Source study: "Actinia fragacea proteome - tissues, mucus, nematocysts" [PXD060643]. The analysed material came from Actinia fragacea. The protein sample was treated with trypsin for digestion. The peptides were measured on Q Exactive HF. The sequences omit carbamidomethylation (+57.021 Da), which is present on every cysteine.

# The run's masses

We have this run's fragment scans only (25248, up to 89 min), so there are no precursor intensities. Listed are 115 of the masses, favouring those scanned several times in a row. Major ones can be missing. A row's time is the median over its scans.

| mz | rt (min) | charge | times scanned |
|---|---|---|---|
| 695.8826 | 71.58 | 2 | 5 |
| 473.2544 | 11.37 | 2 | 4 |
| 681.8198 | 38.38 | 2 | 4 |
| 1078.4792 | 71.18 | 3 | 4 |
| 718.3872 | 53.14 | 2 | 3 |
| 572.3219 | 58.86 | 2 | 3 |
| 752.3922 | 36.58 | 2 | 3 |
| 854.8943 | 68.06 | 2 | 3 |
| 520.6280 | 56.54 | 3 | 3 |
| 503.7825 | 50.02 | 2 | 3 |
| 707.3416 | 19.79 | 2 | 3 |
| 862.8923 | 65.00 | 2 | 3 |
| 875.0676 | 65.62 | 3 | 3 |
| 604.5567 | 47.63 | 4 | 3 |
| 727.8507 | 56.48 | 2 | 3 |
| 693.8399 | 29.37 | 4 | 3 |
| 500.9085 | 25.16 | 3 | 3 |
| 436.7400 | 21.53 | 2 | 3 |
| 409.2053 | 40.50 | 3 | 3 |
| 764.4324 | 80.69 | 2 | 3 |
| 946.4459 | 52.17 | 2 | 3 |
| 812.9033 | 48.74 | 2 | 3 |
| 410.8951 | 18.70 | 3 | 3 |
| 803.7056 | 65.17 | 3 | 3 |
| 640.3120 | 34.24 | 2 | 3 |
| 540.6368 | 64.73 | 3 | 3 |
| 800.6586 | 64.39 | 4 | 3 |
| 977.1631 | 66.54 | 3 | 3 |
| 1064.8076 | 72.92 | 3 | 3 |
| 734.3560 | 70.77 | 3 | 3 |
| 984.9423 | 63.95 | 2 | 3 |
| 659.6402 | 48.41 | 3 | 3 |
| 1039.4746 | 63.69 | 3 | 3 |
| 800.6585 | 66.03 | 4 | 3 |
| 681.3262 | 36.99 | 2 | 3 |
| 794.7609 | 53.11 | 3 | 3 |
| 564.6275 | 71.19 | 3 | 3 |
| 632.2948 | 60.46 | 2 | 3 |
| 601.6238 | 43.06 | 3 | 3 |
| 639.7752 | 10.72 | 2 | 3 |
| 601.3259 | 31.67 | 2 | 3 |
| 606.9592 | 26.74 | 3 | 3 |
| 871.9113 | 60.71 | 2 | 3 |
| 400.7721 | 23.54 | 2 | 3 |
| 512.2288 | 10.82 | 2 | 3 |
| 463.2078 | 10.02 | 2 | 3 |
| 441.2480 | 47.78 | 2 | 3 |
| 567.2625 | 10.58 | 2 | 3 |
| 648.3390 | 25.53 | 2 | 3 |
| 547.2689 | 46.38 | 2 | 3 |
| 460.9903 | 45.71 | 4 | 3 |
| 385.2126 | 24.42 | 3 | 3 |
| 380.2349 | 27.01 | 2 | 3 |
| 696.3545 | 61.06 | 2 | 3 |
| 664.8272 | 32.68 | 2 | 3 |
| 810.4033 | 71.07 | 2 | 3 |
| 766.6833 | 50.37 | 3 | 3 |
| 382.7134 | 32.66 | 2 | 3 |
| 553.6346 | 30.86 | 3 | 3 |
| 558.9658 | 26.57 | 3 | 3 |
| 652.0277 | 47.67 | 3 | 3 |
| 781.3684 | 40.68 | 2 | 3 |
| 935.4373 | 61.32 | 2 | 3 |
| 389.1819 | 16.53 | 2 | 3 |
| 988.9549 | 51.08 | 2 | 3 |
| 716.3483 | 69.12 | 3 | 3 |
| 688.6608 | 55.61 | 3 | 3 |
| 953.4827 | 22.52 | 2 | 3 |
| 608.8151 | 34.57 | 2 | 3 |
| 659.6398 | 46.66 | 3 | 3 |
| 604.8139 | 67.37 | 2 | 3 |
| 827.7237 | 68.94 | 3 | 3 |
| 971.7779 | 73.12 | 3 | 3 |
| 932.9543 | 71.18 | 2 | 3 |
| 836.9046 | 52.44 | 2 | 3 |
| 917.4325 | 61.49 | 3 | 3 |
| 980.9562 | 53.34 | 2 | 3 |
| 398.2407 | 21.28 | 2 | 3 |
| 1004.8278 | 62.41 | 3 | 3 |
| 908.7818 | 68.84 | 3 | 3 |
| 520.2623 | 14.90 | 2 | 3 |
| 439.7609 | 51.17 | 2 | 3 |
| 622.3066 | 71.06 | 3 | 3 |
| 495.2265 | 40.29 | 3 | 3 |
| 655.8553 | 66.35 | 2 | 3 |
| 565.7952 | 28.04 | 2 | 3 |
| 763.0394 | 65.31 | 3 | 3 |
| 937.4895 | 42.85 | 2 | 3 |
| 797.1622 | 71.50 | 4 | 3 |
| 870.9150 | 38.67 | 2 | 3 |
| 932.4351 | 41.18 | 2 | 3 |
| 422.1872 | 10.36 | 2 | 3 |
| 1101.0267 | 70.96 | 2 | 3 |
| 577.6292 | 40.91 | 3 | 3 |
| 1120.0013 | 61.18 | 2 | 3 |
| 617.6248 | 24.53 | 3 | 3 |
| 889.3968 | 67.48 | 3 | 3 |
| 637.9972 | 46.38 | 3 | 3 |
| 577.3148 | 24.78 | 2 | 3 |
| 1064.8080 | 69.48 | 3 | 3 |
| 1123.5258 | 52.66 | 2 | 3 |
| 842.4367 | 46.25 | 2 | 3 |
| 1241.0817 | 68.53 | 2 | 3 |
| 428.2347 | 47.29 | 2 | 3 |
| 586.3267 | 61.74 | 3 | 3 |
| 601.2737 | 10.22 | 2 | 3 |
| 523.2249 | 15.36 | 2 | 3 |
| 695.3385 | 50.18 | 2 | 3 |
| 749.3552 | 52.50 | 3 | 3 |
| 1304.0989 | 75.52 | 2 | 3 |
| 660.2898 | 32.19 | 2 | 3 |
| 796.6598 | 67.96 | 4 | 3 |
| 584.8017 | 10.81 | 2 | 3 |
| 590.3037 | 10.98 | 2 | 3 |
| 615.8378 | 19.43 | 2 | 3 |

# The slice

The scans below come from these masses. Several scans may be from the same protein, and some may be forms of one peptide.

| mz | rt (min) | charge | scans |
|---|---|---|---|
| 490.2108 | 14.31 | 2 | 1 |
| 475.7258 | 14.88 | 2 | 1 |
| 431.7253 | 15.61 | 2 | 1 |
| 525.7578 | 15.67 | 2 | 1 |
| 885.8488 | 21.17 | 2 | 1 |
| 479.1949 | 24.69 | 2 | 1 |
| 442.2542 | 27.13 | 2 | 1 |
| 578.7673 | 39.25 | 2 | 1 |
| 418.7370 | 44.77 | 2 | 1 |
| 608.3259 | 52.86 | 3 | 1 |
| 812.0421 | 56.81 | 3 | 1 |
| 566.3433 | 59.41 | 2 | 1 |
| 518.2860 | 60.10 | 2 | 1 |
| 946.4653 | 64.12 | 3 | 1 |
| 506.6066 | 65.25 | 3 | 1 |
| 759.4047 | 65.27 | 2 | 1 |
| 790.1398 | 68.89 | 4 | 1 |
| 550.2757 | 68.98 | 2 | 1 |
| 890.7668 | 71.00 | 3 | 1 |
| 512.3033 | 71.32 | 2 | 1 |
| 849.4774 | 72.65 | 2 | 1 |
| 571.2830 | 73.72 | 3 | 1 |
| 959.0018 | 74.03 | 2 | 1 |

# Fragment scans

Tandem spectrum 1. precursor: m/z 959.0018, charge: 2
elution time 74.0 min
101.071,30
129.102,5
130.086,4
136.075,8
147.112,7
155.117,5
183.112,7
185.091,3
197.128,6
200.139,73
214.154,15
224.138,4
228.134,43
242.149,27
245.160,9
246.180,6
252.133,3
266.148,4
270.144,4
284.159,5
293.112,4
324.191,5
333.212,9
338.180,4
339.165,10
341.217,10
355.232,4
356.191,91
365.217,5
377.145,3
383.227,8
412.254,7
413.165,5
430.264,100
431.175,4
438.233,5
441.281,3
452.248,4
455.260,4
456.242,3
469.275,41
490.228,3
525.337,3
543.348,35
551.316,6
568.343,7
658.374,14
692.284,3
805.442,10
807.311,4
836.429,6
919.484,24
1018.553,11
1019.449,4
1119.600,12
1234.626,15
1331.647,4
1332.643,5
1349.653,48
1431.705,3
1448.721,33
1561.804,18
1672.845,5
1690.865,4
Interpretation: NIQLVDDTVNFDLPSVK (prob. 99%)
Source protein: Hemicentin-1-like (LOC116297261, A0A6P8I0R0, Actinia tenebrosa)
Ion assignments: y4 430.264, b3 356.191, a2 200.139, y12 1349.653, b2 228.134, b4 469.275, y5 543.348, y13 1448.721, immonium Q 101.071, int IQ 242.149, y8 919.484, y14 1561.804, int IQ-28 214.154, y11 1234.626, y6 658.374, y10 1119.600, y9 1018.553, b3-17 339.165, y7 805.442, int QLV 341.217, y3 333.212, y1 147.112, b5 568.343, y4-18 412.254, y15-18^2 836.429, b5-17 551.316, y2 246.180, y12-18 isotope 1332.643, y15-17 1672.845, y1-18 129.102, int PSV 284.159, b3-18 338.180, int IQL 355.232, b4-17 452.248, int PSV-18 266.148, int VDDT 431.175, y12-18 1331.647, y1-17 130.086, int QLVD 456.242, y5-18 525.337, int NFDL 490.228, int NFD 377.145, y13-17 1431.705, a4 441.281, int PS 185.091

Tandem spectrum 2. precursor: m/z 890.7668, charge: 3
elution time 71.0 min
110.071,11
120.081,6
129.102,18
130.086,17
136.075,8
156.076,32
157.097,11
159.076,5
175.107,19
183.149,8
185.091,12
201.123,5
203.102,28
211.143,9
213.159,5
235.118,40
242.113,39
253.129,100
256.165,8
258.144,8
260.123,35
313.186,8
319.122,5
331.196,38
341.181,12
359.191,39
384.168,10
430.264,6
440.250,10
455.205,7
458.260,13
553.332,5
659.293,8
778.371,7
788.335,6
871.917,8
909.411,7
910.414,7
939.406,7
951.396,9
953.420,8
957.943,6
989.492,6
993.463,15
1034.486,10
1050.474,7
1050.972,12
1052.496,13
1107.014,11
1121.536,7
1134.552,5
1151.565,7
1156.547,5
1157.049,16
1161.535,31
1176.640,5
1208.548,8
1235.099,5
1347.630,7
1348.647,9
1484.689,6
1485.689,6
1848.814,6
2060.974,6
Interpretation: TTGVVLDAGDGVTHSVPIYEGFAMPH (prob. 99%)
Source protein: Alpha-centractin (LOC116301964, A0A6P8IJV0, Actinia tenebrosa)
Ion assignments: y2 253.129, y2-18 235.118, b3-18 242.113, b4 359.191, a4 331.196, b3 260.123, y1 156.076, y10 1161.535, b2 203.102, a2 175.107, int GV-28 129.102, b5 458.260, y20^2 isotope 1050.972, b2-18 185.091, b4-18 341.181, y21^2 1107.014, int GV 157.097, immonium H 110.071, y3 384.168, b5-18 440.250, y8 951.396, int PI 211.143, int TGV 258.144, immonium Y 136.075, int PI-28 183.149, y6 659.293, int GVV 256.165, y20^2 1050.474, y12 1347.630, y4 455.205, y13 isotope 1485.689, immonium F 120.081, y13 1484.689, a5 430.264, y7 788.335, int VT 201.123, int TG 159.076, y22^2 1156.547, int VL 213.159, b6-18 553.332

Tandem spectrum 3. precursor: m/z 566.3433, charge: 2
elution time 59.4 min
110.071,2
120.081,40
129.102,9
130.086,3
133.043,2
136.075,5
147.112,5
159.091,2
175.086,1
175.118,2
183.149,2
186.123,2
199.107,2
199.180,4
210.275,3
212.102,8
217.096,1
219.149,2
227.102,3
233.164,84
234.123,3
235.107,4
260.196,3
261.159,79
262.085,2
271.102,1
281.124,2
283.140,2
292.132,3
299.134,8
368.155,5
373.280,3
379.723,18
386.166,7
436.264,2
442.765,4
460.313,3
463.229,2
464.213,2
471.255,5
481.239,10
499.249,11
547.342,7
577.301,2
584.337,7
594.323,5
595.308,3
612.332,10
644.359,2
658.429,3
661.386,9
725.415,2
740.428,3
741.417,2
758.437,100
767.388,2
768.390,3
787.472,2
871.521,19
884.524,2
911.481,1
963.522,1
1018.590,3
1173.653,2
Interpretation: LFIPNSSLLK (prob. 99%)
Source protein: Hemicentin-1-like (LOC116297261, A0A6P8I0R0, Actinia tenebrosa)
Ion assignments: y7 758.437, a2 233.164, b2 261.159, immonium F 120.081, y8 871.521, y7^2 379.723, int PNSSL 499.249, int PNSSLL 612.332, y1-18 129.102, y6 661.386, int PN 212.102, int PNS 299.134, y5 547.342, int PNSS 386.166, y1 147.112, y9 1018.590, y7-18 740.428, y4 460.313, y1-17 130.086, y3 373.280, y2 260.196, y7-17 741.417, y8^2 436.264, int PNS-18 281.124, y6-17 644.359

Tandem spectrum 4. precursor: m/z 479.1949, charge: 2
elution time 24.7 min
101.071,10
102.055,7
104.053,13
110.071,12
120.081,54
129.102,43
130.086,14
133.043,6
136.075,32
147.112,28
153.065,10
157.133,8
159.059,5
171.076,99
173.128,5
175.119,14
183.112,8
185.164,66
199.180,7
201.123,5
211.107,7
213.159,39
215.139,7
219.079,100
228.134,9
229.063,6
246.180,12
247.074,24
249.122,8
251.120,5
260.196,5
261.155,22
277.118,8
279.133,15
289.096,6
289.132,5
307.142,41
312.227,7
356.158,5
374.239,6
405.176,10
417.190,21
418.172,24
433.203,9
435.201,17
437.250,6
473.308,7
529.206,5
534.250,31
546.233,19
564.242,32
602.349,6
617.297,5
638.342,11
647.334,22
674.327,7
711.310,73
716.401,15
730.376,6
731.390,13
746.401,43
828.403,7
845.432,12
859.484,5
Interpretation: DMFEQCK (prob. 99%)
Source protein: Hemicentin-1-like (LOC116297261, A0A6P8I0R0, Actinia tenebrosa)
Ion assignments: a2 219.079, y5 711.310, immonium F 120.081, y1-18 129.102, y2 307.142, y4 564.242, y1 147.112, y3-17 418.172, b2 247.074, y3-18 417.190, y4-18 546.233, y3 435.201, y1-17 130.086, immonium M 104.053, immonium Q 101.071, int FEQ 405.176, immonium E 102.055, b2-18 229.063, immonium C(cam) 133.043, y2-18 289.132, y5^2 356.158

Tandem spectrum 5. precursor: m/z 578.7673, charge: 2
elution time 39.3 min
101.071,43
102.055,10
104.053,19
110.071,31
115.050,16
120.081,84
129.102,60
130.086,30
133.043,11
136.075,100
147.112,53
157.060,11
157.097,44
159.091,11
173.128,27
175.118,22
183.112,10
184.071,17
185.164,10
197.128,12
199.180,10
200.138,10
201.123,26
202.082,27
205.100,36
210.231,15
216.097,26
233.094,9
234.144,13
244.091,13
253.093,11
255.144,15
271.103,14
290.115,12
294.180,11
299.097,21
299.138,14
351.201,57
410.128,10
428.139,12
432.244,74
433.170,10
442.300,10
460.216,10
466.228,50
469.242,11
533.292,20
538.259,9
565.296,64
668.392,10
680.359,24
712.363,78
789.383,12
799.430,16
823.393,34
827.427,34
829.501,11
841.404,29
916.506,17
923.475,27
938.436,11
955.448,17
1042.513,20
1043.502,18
Interpretation: no confident match

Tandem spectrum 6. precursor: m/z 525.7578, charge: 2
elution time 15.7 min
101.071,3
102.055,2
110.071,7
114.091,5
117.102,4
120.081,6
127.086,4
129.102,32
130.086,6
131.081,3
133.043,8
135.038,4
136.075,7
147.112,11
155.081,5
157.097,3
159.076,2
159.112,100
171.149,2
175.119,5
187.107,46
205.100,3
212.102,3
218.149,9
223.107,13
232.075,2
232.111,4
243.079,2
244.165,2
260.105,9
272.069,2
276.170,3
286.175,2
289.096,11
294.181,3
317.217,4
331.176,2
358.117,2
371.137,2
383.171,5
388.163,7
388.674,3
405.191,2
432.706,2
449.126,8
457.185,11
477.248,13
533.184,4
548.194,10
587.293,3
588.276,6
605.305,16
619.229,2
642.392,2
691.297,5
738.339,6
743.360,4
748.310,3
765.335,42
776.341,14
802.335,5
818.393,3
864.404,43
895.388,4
Interpretation: SVVCQCVAK (prob. 99%)
Source protein: Uncharacterized protein LOC116308508 (LOC116308508, A0A6P8JEH2, Actinia tenebrosa)
Ion assignments: a2 159.112, b2 187.107, y7 864.404, y6 765.335, y1-18 129.102, y5 605.305, y4 477.248, y1 147.112, int CQ 289.096, int VCQC 548.194, int VC 260.105, y2 218.149, immonium C(cam) 133.043, int CQC 449.126, int VCQ 388.163, y1-17 130.086, y5-17 588.276, y6^2 383.171, y3 317.217, int VC-28 232.111, immonium Q 101.071, y6-17 748.310, b3 286.175, y7^2 432.706

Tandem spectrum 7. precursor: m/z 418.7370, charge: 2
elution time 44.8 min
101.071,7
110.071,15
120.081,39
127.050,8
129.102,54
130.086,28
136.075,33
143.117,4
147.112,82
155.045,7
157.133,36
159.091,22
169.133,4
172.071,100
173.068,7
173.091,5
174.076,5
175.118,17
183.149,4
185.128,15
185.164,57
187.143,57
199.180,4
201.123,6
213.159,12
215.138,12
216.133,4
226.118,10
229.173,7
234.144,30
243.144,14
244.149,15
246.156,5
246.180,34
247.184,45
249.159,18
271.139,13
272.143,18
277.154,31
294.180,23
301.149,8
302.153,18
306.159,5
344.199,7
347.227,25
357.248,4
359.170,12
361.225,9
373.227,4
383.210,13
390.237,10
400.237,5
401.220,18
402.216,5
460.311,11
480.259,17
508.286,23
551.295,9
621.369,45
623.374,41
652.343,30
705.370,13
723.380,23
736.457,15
Interpretation: LATAWFK (prob. 99%)
Source protein: PAT complex subunit CCDC47 (LOC116303154, A0A6P8INP2, Actinia tenebrosa)
Ion assignments: y1 147.112, y1-18 129.102, immonium F 120.081, a2 157.133, y2-17 277.154, y5 652.343, y1-17 130.086, y2 294.180, y6 723.380, immonium W 159.091, y3 480.259, b2 185.128, y6-18 705.370, int TAW 359.170, y4 551.295

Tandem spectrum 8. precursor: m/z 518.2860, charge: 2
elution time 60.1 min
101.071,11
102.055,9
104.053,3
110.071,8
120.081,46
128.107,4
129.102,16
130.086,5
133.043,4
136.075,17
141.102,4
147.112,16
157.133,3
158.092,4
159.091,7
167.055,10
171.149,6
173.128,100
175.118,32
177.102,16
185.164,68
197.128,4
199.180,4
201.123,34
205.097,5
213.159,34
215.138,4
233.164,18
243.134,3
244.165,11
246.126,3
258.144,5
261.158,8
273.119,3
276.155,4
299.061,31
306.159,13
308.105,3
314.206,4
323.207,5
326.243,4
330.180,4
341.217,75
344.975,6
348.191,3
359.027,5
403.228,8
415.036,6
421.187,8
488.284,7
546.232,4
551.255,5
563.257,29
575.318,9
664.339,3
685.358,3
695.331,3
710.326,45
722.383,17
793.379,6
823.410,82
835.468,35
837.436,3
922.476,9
Interpretation: LVLFCIDR (prob. 99%)
Source protein: PAT complex subunit CCDC47 (LOC116303154, A0A6P8INP2, Actinia tenebrosa)
Ion assignments: y6 823.410, a2 185.164, immonium F 120.081, y5 710.326, b2 213.159, y1 175.118, y4 563.257, y7 922.476, int LFC 421.187, y3 403.228, immonium C(cam) 133.043, b3 326.243, y1-17 158.092, y4-17 546.232, y2-17 273.119

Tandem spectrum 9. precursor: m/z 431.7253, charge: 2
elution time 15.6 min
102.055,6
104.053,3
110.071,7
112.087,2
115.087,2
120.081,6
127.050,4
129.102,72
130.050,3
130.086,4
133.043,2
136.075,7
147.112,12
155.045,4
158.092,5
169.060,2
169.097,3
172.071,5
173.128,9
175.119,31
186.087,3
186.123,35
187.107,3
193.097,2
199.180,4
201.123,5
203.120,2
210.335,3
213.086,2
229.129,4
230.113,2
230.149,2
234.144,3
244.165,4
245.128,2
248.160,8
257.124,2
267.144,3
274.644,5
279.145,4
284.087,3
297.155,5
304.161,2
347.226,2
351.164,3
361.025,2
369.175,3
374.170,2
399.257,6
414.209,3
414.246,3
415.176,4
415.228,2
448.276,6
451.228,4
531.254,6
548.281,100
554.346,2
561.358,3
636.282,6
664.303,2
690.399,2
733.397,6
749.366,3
Interpretation: unassigned

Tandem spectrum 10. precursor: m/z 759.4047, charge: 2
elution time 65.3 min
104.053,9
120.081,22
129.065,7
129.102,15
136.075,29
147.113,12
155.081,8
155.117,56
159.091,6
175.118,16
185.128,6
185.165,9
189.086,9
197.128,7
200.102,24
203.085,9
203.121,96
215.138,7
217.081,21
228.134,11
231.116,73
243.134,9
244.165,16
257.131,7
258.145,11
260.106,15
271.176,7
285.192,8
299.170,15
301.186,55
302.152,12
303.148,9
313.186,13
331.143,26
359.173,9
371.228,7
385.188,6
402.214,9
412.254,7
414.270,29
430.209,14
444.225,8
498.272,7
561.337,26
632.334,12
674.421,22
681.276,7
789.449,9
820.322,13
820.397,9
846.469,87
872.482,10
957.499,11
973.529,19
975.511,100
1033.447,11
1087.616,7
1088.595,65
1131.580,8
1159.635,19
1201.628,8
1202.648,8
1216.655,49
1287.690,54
Interpretation: VMAGALEGDIFIGPK (prob. 99%)
Source protein: Alpha-centractin (LOC116301964, A0A6P8IJV0, Actinia tenebrosa)
Ion assignments: y9 975.511, a2 203.121, y8 846.469, b2 231.116, y10 1088.595, y3 301.186, y13 1287.690, y12 1216.655, y4 414.270, int MAGA 331.143, y5 561.337, int AGA 200.102, y6 674.421, immonium F 120.081, y11 1159.635, y2 244.165, int MAG 260.106, y1-18 129.102, b5 430.209, int AGAL 313.186, b3 302.152, y1 147.113, y9-18 957.499, a5 402.214, int LE 243.134, immonium M 104.053, b4 359.173, int MA 203.085, y7 789.449, int GP 155.081, int LE-28 215.138, int AG 129.065, int AL 185.128

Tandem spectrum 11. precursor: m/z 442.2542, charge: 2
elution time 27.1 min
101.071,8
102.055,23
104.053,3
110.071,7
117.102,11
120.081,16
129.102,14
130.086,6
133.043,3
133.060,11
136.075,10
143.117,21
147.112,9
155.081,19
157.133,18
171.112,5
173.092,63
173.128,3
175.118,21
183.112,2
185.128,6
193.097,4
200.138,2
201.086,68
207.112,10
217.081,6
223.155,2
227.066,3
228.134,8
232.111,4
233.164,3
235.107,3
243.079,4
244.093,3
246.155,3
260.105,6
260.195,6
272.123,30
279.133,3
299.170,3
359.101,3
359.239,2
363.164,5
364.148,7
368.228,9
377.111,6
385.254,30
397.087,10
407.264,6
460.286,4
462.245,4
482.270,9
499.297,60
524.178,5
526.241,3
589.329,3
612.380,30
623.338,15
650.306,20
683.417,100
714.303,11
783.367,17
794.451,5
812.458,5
Interpretation: EAAVPQLR (prob. 15%) / AEAVPQLR (prob. 15%) / PSSLNIPR (prob. 15%)
Source protein: Symplekin-like (LOC116301216, A0A6P8IH51, Actinia tenebrosa), if the peptide is right
Ion assignments under the best match: y6 683.417, b2 201.086, a2 173.092, b3 272.123, y5 612.380, a1 102.055, y1 175.118, int AV-28 143.117, immonium Q 101.071, int AV 171.112

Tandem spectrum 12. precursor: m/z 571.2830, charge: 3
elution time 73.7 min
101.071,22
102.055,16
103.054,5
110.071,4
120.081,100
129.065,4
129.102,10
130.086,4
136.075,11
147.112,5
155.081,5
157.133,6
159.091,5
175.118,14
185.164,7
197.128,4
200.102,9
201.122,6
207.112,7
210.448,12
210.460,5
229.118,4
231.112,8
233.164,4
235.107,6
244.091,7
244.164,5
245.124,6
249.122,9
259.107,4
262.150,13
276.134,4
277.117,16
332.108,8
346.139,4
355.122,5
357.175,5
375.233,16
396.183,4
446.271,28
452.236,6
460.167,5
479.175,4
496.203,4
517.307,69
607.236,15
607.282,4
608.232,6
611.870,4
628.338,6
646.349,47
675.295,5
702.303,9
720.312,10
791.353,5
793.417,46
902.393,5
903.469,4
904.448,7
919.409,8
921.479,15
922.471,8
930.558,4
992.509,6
Interpretation: FSEDQLAQFEAAISR (prob. 99%)
Source protein: Hemicentin-1-like (LOC116297261, A0A6P8I0R0, Actinia tenebrosa)
Ion assignments: immonium F 120.081, y5 517.307, y6 646.349, y7 793.417, y4 446.271, immonium Q 101.071, y3 375.233, immonium E 102.055, int FE 277.117, y8 921.479, b5 607.236, y1 175.118, y2 262.150, b6 720.312, int AQ 200.102, int FE-28 249.122, b6-18 702.303, b8 919.409, int SED 332.108, a2 207.112, y8-17 904.448, int DQ 244.091, y8-18^2 452.236, y2-17 245.124, int IS 201.122, y6-18 628.338, y9 992.509, b2 235.107, b7 791.353, int SEDQ 460.167, int DQL 357.175, b8-17 902.393, int FE-18 259.107, y8-18 903.469, b4 479.175, int QF 276.134, b3-18 346.139

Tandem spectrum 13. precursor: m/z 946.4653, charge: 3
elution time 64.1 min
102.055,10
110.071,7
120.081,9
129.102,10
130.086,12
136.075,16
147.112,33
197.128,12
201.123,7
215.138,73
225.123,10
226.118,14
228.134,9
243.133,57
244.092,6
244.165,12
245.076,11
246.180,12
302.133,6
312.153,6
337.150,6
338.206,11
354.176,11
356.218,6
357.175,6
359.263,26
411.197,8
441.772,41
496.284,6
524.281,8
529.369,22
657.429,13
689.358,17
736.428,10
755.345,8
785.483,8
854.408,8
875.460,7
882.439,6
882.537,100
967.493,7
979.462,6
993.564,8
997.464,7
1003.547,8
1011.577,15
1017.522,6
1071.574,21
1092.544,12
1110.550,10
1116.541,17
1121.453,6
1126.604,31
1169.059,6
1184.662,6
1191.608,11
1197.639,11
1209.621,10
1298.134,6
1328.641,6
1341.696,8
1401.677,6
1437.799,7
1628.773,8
Interpretation: ELLENNFHIVGDDGSADEPQQGILVK (prob. 90%)
Source protein: PAT complex subunit CCDC47 (LOC116303154, A0A6P8INP2, Actinia tenebrosa)
Ion assignments: y8 882.537, a2 215.138, b2 243.133, y8^2 441.772, y1 147.112, y10 1126.604, y3 359.263, y5 529.369, y9 1011.577, int PQ 226.118, y6 657.429, y1-17 130.086, y2 246.180, b9-18 1092.544, b3-18 338.206, int PQQ 354.176, b10-18 1191.608, y11 1197.639, int DE 245.076, b10 1209.621, b2-18 225.123, y1-18 129.102, a1 102.055, b9 1110.550, immonium F 120.081, y13 1341.696, y9-18 993.564, int PQQGI 524.281, y16 1628.773, int PQQG 411.197, y7 785.483, b8 997.464, immonium H 110.071, int LEN 357.175, b3 356.218, y24^2 1298.134, b8-18 979.462, int EN 244.092

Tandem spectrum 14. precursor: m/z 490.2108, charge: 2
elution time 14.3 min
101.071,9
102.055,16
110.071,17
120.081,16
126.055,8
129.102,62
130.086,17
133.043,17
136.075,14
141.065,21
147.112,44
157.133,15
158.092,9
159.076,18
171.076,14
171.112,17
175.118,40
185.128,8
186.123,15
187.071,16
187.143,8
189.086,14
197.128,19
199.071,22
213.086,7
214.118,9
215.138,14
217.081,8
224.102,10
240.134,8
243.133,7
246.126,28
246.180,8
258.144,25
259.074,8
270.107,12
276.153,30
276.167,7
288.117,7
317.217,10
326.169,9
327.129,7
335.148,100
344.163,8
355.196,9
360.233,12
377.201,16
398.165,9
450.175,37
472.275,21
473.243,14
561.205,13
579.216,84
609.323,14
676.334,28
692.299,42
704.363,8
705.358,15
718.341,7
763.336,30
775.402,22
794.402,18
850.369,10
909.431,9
Interpretation: ESALEDCR (prob. 99%)
Source protein: Deleted in malignant brain tumors 1 protein-like (LOC116299620, A0A6P8IDD0, Actinia tenebrosa)
Ion assignments: y2 335.148, y4 579.216, y5 692.299, y1 175.118, y3 450.175, y6 763.336, b2-18 199.071, immonium C(cam) 133.043, a1 102.055, a2 189.086, y4-18 561.205, b3-18 270.107, y7 850.369, y1-17 158.092, b2 217.081, b3 288.117
Probably mixed in: ADGQEYAVK (2+, m/z 490.74): y1 147.112, b2 187.071, y2 246.180, y3 317.217, y5 609.323, y7 794.402, y8 909.431

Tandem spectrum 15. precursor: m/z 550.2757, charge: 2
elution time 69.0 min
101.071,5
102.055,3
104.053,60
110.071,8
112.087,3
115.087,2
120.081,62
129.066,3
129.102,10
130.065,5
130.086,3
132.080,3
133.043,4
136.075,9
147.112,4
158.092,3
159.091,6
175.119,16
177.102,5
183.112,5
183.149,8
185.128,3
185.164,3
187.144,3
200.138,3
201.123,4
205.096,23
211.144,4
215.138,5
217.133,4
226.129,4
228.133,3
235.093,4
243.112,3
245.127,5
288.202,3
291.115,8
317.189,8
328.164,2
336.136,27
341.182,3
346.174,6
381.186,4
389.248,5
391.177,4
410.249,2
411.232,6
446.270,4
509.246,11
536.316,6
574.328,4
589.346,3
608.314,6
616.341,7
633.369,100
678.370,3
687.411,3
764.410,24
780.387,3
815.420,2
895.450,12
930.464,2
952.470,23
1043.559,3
Interpretation: FGMMPFTLR (prob. 99%)
Source protein: Proliferation-associated protein 2G4-like (LOC116288113, A0A6P8HDR9, Actinia tenebrosa)
Ion assignments: y5 633.369, immonium F 120.081, immonium M 104.053, b3 336.136, y6 764.410, y8 952.470, b2 205.096, y1 175.119, y7 895.450, y5^2 317.189, y5-17 616.341, y4 536.316, int PFT 346.174, a2 177.102, y3 389.248, int PF 245.127, int TL 215.138, int PF-28 217.133, y1-17 158.092, int TL-28 187.144, y2 288.202, immonium R-17 112.087, int PFT-18 328.164

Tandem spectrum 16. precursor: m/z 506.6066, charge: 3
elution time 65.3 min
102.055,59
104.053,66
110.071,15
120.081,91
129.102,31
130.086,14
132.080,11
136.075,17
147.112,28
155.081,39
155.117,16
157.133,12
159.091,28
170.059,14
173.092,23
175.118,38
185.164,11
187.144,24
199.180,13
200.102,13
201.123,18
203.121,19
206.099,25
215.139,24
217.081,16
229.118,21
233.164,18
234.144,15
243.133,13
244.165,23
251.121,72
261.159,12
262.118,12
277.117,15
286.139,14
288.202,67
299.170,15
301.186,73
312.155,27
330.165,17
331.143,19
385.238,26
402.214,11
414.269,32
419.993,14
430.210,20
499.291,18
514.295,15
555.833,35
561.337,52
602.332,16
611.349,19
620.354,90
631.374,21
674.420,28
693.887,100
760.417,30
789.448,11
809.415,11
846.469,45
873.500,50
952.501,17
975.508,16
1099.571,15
Same neutral mass as scan 10, in a different charge state and at about the same time. Recurring here: that scan's y2, y3, y4, y5, y6, y7, y8 and y9.
Interpretation: VMAGALEGDIFIGPK (prob. 99%)
Source protein: Alpha-centractin (LOC116301964, A0A6P8IJV0, Actinia tenebrosa)
Ion assignments: immonium F 120.081, y3 301.186, immonium M 104.053, immonium E 102.055, y5 561.337, y8 846.469, y4 414.269, y1-18 129.102, y6 674.420, y1 147.112, y2 244.165, b5 430.210, int MAGA 331.143, a2 203.121, y9 975.508, y1-17 130.086, int GDI 286.139, int AGA 200.102, a5 402.214, y7 789.448

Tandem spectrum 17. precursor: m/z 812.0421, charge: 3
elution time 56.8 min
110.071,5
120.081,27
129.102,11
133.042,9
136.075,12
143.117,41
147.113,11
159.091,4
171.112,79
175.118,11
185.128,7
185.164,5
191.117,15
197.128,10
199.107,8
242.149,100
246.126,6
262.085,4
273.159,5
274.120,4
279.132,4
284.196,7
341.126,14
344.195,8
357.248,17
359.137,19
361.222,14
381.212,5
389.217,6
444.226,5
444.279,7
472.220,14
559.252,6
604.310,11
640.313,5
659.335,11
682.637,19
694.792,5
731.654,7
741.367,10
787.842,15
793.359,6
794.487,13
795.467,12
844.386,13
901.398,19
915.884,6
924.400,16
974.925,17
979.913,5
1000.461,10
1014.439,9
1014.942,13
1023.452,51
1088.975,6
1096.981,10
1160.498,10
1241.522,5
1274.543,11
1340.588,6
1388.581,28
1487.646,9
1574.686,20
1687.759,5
Interpretation: GIAFPTCISVNNCVCHCSPLK (prob. 99%)
Source protein: Proliferation-associated protein 2G4-like (LOC116288113, A0A6P8HDR9, Actinia tenebrosa)
Ion assignments: b3 242.149, b2 171.112, y17^2 1023.452, a2 143.117, y11 1388.581, immonium F 120.081, y13 1574.686, int PTC 359.137, y7 901.398, y3 357.248, y16^2 974.925, y15^2 924.400, y13^2 787.842, a4 361.222, int PTC-18 341.126, int PTCI 472.220, y14^2 844.386, y17-17^2 1014.942, y5 604.310, y1-18 129.102, y1 147.113, y10 1274.543, y9 1160.498, y18^2 1096.981, y8 1000.461, y6 741.367, immonium C(cam) 133.042, y12 1487.646, y17-18^2 1014.439, int PT 199.107, y18^3 731.654, int IA 185.128, y4 444.279, int PTCIS 559.252, y15-17^2 915.884, int CI-28 246.126, b4 389.217, immonium H 110.071, y14 1687.759, y11^2 694.792, int TC 262.085, int CI 274.120

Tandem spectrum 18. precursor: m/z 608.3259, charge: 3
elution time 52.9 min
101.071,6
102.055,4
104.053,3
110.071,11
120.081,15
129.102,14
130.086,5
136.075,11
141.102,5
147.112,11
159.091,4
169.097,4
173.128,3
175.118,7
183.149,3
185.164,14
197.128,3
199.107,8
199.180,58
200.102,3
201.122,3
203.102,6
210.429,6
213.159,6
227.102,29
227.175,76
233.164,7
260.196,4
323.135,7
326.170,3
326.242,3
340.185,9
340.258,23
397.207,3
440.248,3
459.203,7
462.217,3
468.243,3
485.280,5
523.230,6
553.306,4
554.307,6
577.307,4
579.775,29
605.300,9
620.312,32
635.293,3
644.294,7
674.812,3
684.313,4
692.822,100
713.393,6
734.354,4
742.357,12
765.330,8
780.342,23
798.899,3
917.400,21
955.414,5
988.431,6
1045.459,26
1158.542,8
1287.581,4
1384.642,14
Interpretation: ILLVPEIGAHCPAYNR (prob. 99%)
Source protein: Hemicentin-1-like (LOC116297261, A0A6P8I0R0, Actinia tenebrosa)
Ion assignments: y12^2 692.822, b2 227.175, a2 199.180, y5 620.312, int PE 227.102, y10^2 579.775, y9 1045.459, b3 340.258, y6 780.342, y7 917.400, int LV-28 185.164, y12 1384.642, y13^2 742.357, immonium H 110.071, immonium Y 136.075, int PEI 340.185, int PEIGAH 605.300, int PE-28 199.107, y10 1158.542, y1 175.118, y11^2 644.294, y7^2 459.203, int LV 213.159, y9^2 523.230, y8 988.431, int PA-28 141.102, int PA 169.097, y11 1287.581, immonium E 102.055, y12-17^2 684.313, y14^2 798.899, int PEIG 397.207, int PEIGA 468.243, int VPE 326.170, int VP 197.128, y11-18^2 635.293, int LLV 326.242

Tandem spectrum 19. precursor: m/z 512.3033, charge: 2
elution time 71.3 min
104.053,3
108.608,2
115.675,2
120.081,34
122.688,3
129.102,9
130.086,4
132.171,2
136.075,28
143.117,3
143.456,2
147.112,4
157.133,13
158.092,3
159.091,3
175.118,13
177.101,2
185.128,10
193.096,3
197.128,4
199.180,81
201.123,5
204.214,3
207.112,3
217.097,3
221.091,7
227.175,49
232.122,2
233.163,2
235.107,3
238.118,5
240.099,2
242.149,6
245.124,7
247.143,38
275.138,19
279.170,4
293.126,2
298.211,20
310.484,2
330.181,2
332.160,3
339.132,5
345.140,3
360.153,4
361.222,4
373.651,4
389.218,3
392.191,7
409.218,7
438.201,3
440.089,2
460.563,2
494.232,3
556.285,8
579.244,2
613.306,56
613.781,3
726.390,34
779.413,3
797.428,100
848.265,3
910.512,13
Interpretation: LLALGFFSR (prob. 99%)
Source protein: Translocation protein SEC62 (LOC116287216, A0A6P8H2R2, Actinia tenebrosa)
Ion assignments: y7 797.428, a2 199.180, y5 613.306, b2 227.175, immonium F 120.081, y6 726.390, b3 298.211, y8 910.512, y1 175.118, int LA-28 157.133, int LA 185.128, y4 556.285, y3 409.218, y3-17 392.191, y2-17 245.124, int ALG 242.149, int FS-18 217.097, int ALGF 389.218, y1-17 158.092, int FS-28 207.112, int FS 235.107, y7-18 779.413

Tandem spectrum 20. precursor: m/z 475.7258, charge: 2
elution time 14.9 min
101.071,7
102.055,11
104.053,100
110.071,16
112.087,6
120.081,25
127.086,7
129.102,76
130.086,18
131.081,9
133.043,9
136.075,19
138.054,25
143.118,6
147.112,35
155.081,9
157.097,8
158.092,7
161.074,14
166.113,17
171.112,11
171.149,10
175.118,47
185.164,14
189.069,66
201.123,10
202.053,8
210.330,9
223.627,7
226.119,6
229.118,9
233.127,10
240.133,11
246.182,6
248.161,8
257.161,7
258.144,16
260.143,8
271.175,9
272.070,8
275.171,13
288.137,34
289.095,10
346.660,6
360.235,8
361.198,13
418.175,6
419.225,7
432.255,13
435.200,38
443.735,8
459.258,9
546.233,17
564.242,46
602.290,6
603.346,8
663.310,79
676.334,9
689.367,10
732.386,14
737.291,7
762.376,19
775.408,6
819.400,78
Interpretation: MGVVECQK (prob. 99%)
Source protein: Proliferation-associated protein 2G4-like (LOC116288113, A0A6P8HDR9, Actinia tenebrosa)
Ion assignments: immonium M 104.053, y5 663.310, y7 819.400, y1-18 129.102, b2 189.069, y4 564.242, y3 435.200, y1 147.112, b3 288.137, y6 762.376, y1-17 130.086, y4-18 546.233, y2-17 258.144, a2 161.074, y2 275.171, immonium E 102.055, int CQ 289.095, int VE-28 201.123, int VE 229.118, immonium C(cam) 133.043, a3 260.143, int GV 157.097, immonium Q 101.071, y2-18 257.161, y3-17 418.175

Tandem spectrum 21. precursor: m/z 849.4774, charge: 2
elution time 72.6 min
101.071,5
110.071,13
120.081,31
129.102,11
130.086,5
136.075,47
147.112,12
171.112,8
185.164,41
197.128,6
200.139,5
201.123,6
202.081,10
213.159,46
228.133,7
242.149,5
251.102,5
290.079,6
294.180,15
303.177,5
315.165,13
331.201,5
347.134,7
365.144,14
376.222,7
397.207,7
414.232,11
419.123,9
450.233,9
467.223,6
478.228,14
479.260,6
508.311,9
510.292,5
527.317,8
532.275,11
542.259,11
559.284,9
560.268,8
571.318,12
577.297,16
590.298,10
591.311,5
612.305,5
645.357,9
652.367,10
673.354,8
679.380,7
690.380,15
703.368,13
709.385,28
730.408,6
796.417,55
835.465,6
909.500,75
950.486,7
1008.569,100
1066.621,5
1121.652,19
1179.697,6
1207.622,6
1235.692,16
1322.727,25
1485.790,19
Interpretation: VLYSNIVLSGGSTLFK (prob. 99%)
Source protein: Alpha-centractin (LOC116301964, A0A6P8IJV0, Actinia tenebrosa)
Ion assignments: y10 1008.569, y9 909.500, y8 796.417, immonium Y 136.075, b2 213.159, a2 185.164, immonium F 120.081, y7 709.385, y13 1322.727, y14 1485.790, y11 1121.652, y12 1235.692, b5 577.297, b6 690.380, y2 294.180, int YSN 365.144, int LYSN 478.228, int SNI 315.165, y1 147.112, y1-18 129.102, int SNIV 414.232, y6 652.367, int SN 202.081, b5-18 559.284, y4 508.311, b6-17 673.354, b5-17 560.268, b3 376.222, int NI 228.133, int YSN-18 347.134, int LS 201.123, int NI-28 200.139, int YS 251.102, y1-17 130.086

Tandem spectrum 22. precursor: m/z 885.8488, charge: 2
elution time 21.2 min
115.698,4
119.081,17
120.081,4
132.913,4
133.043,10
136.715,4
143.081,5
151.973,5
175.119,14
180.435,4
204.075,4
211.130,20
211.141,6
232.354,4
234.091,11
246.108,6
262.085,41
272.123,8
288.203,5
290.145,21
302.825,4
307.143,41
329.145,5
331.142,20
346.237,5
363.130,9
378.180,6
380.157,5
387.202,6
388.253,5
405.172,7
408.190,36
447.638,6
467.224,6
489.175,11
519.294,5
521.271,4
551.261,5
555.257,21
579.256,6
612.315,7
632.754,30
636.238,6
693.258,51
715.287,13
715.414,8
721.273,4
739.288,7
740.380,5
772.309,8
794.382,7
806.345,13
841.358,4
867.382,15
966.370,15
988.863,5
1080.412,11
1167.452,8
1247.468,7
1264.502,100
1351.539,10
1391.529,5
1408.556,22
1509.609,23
Interpretation: TCTGSPSNCIGCADDR (prob. 99%)
Source protein: Deleted in malignant brain tumors 1 protein-like (LOC116299620, A0A6P8IDD0, Actinia tenebrosa)
Ion assignments: y11 1264.502, y6 693.258, b2 262.085, y11^2 632.754, y14 1509.609, y13 1408.556, y2 290.145, int CIG 331.142, y8 966.370, y1 175.119, y7 806.345, y9 1080.412, a2 234.091, b5-18 489.175, y12 1351.539, immonium C(cam) 133.043, b3 363.130, y10 1167.452, int SPS 272.123, y3 405.172, y11-17 1247.468, int TGS 246.108, y5 636.238, y13-17 1391.529, int GSPS 329.145

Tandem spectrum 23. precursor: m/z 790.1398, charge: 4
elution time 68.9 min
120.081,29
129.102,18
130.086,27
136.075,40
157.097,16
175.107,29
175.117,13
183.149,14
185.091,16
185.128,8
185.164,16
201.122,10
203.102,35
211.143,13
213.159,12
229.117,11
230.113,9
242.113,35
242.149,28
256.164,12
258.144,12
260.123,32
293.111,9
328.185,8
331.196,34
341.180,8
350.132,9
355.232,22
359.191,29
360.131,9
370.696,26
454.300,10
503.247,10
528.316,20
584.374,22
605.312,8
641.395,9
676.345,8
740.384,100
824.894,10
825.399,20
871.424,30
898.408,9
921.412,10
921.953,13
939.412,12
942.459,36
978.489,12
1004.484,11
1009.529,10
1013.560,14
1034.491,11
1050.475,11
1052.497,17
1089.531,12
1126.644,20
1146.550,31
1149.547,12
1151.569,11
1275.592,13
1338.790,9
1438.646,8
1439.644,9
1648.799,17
Relative to scan 2, this peptide measures about 487.25 Da heavier. Shared peaks include scan 2's b2, b3 and b4. Moved by the same mass: scan 2's y2 to 740.384 (y6 here), y3 to 871.424 (y7 here), y4 to 942.459 (y8 here), y6 to 1146.550 (y10 here), y7 to 1275.592 (y11 here).
Interpretation: TTGVVLDAGDGVTHSVPIYEGFAMPHSIMR (prob. 90%)
Source protein: Alpha-centractin (LOC116301964, A0A6P8IJV0, Actinia tenebrosa)
Ion assignments: y6 740.384, immonium Y 136.075, y8 942.459, b3-18 242.113, b2 203.102, a4 331.196, b3 260.123, y10 1146.550, y7 871.424, immonium F 120.081, a2 175.107, b4 359.191, y6^2 370.696, int GV-28 129.102, y14 1648.799, int VL-28 185.164, b2-18 185.091, int GV 157.097, int PI-28 183.149, y11 1275.592, int PI 211.143, y1 175.117, int GVV 256.164, int VL 213.159, int TGV 258.144, y9 1089.531, int LD 229.117, int VT 201.122, y14^2 824.894, int PIYE 503.247, int YE 293.111, y12 isotope 1439.644, int YEG 350.132, y12 1438.646, int VLD 328.185, b4-18 341.180

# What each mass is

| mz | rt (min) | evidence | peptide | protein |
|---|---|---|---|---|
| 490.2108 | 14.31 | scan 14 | ESALEDCR | Deleted in malignant brain tumors 1 protein-like (A0A6P8IDD0) |
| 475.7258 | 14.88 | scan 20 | MGVVECQK | Proliferation-associated protein 2G4-like (A0A6P8HDR9) |
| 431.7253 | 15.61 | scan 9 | unknown | - |
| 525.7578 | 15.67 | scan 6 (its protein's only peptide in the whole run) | SVVCQCVAK | Uncharacterized protein LOC116308508 (A0A6P8JEH2) (rests on one peptide) |
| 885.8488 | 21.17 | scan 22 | TCTGSPSNCIGCADDR | Deleted in malignant brain tumors 1 protein-like (A0A6P8IDD0) |
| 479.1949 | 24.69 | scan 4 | DMFEQCK | Hemicentin-1-like (A0A6P8I0R0) |
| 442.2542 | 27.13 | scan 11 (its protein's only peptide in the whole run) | EAAVPQLR (only a guess) | Symplekin-like (A0A6P8IH51), if the peptide is right (rests on one peptide) |
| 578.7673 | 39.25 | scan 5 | unknown | - |
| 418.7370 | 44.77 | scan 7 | LATAWFK | PAT complex subunit CCDC47 (A0A6P8INP2) |
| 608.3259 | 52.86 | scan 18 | ILLVPEIGAHCPAYNR | Hemicentin-1-like (A0A6P8I0R0) |
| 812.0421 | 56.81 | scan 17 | GIAFPTCISVNNCVCHCSPLK | Proliferation-associated protein 2G4-like (A0A6P8HDR9) |
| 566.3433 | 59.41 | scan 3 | LFIPNSSLLK | Hemicentin-1-like (A0A6P8I0R0) |
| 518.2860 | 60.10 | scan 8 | LVLFCIDR | PAT complex subunit CCDC47 (A0A6P8INP2) |
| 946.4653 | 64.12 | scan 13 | ELLENNFHIVGDDGSADEPQQGILVK | PAT complex subunit CCDC47 (A0A6P8INP2) |
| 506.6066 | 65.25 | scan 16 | VMAGALEGDIFIGPK | Alpha-centractin (A0A6P8IJV0) |
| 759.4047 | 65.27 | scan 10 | VMAGALEGDIFIGPK | Alpha-centractin (A0A6P8IJV0) |
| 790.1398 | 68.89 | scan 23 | TTGVVLDAGDGVTHSVPIYEGFAMPHSIMR | Alpha-centractin (A0A6P8IJV0) |
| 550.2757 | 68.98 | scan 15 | FGMMPFTLR | Proliferation-associated protein 2G4-like (A0A6P8HDR9) |
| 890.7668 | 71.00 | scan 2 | TTGVVLDAGDGVTHSVPIYEGFAMPH | Alpha-centractin (A0A6P8IJV0) |
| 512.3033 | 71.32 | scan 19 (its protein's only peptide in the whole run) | LLALGFFSR | Translocation protein SEC62 (A0A6P8H2R2) (rests on one peptide) |
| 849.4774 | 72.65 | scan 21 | VLYSNIVLSGGSTLFK | Alpha-centractin (A0A6P8IJV0) |
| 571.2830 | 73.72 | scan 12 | FSEDQLAQFEAAISR | Hemicentin-1-like (A0A6P8I0R0) |
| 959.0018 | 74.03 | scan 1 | NIQLVDDTVNFDLPSVK | Hemicentin-1-like (A0A6P8I0R0) |

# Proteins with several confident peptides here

- Scans 1, 3, 4, 12 and 18: 5 peptides of Hemicentin-1-like (LOC116297261, A0A6P8I0R0, Actinia tenebrosa). These scans cover residues 54-60, 135-150, 622-636, 890-899 and 917-933 of its 1064 residues.
- Scans 2, 10, 16, 21 and 23: 4 peptides of Alpha-centractin (LOC116301964, A0A6P8IJV0, Actinia tenebrosa). These scans cover residues 47-61, 153-182 and 293-308 of its 376 residues.
- Scans 7, 8 and 13: 3 peptides of PAT complex subunit CCDC47 (LOC116303154, A0A6P8INP2, Actinia tenebrosa). These scans cover residues 173-179, 183-208 and 394-401 of its 489 residues.
- Scans 14 and 22: 2 peptides of Deleted in malignant brain tumors 1 protein-like (LOC116299620, A0A6P8IDD0, Actinia tenebrosa). These scans cover residues 316-331 and 726-733 of its 1963 residues.
- Scans 15, 17 and 20: 3 peptides of Proliferation-associated protein 2G4-like (LOC116288113, A0A6P8HDR9, Actinia tenebrosa). These scans cover residues 114-134, 313-321 and 331-338 of its 430 residues.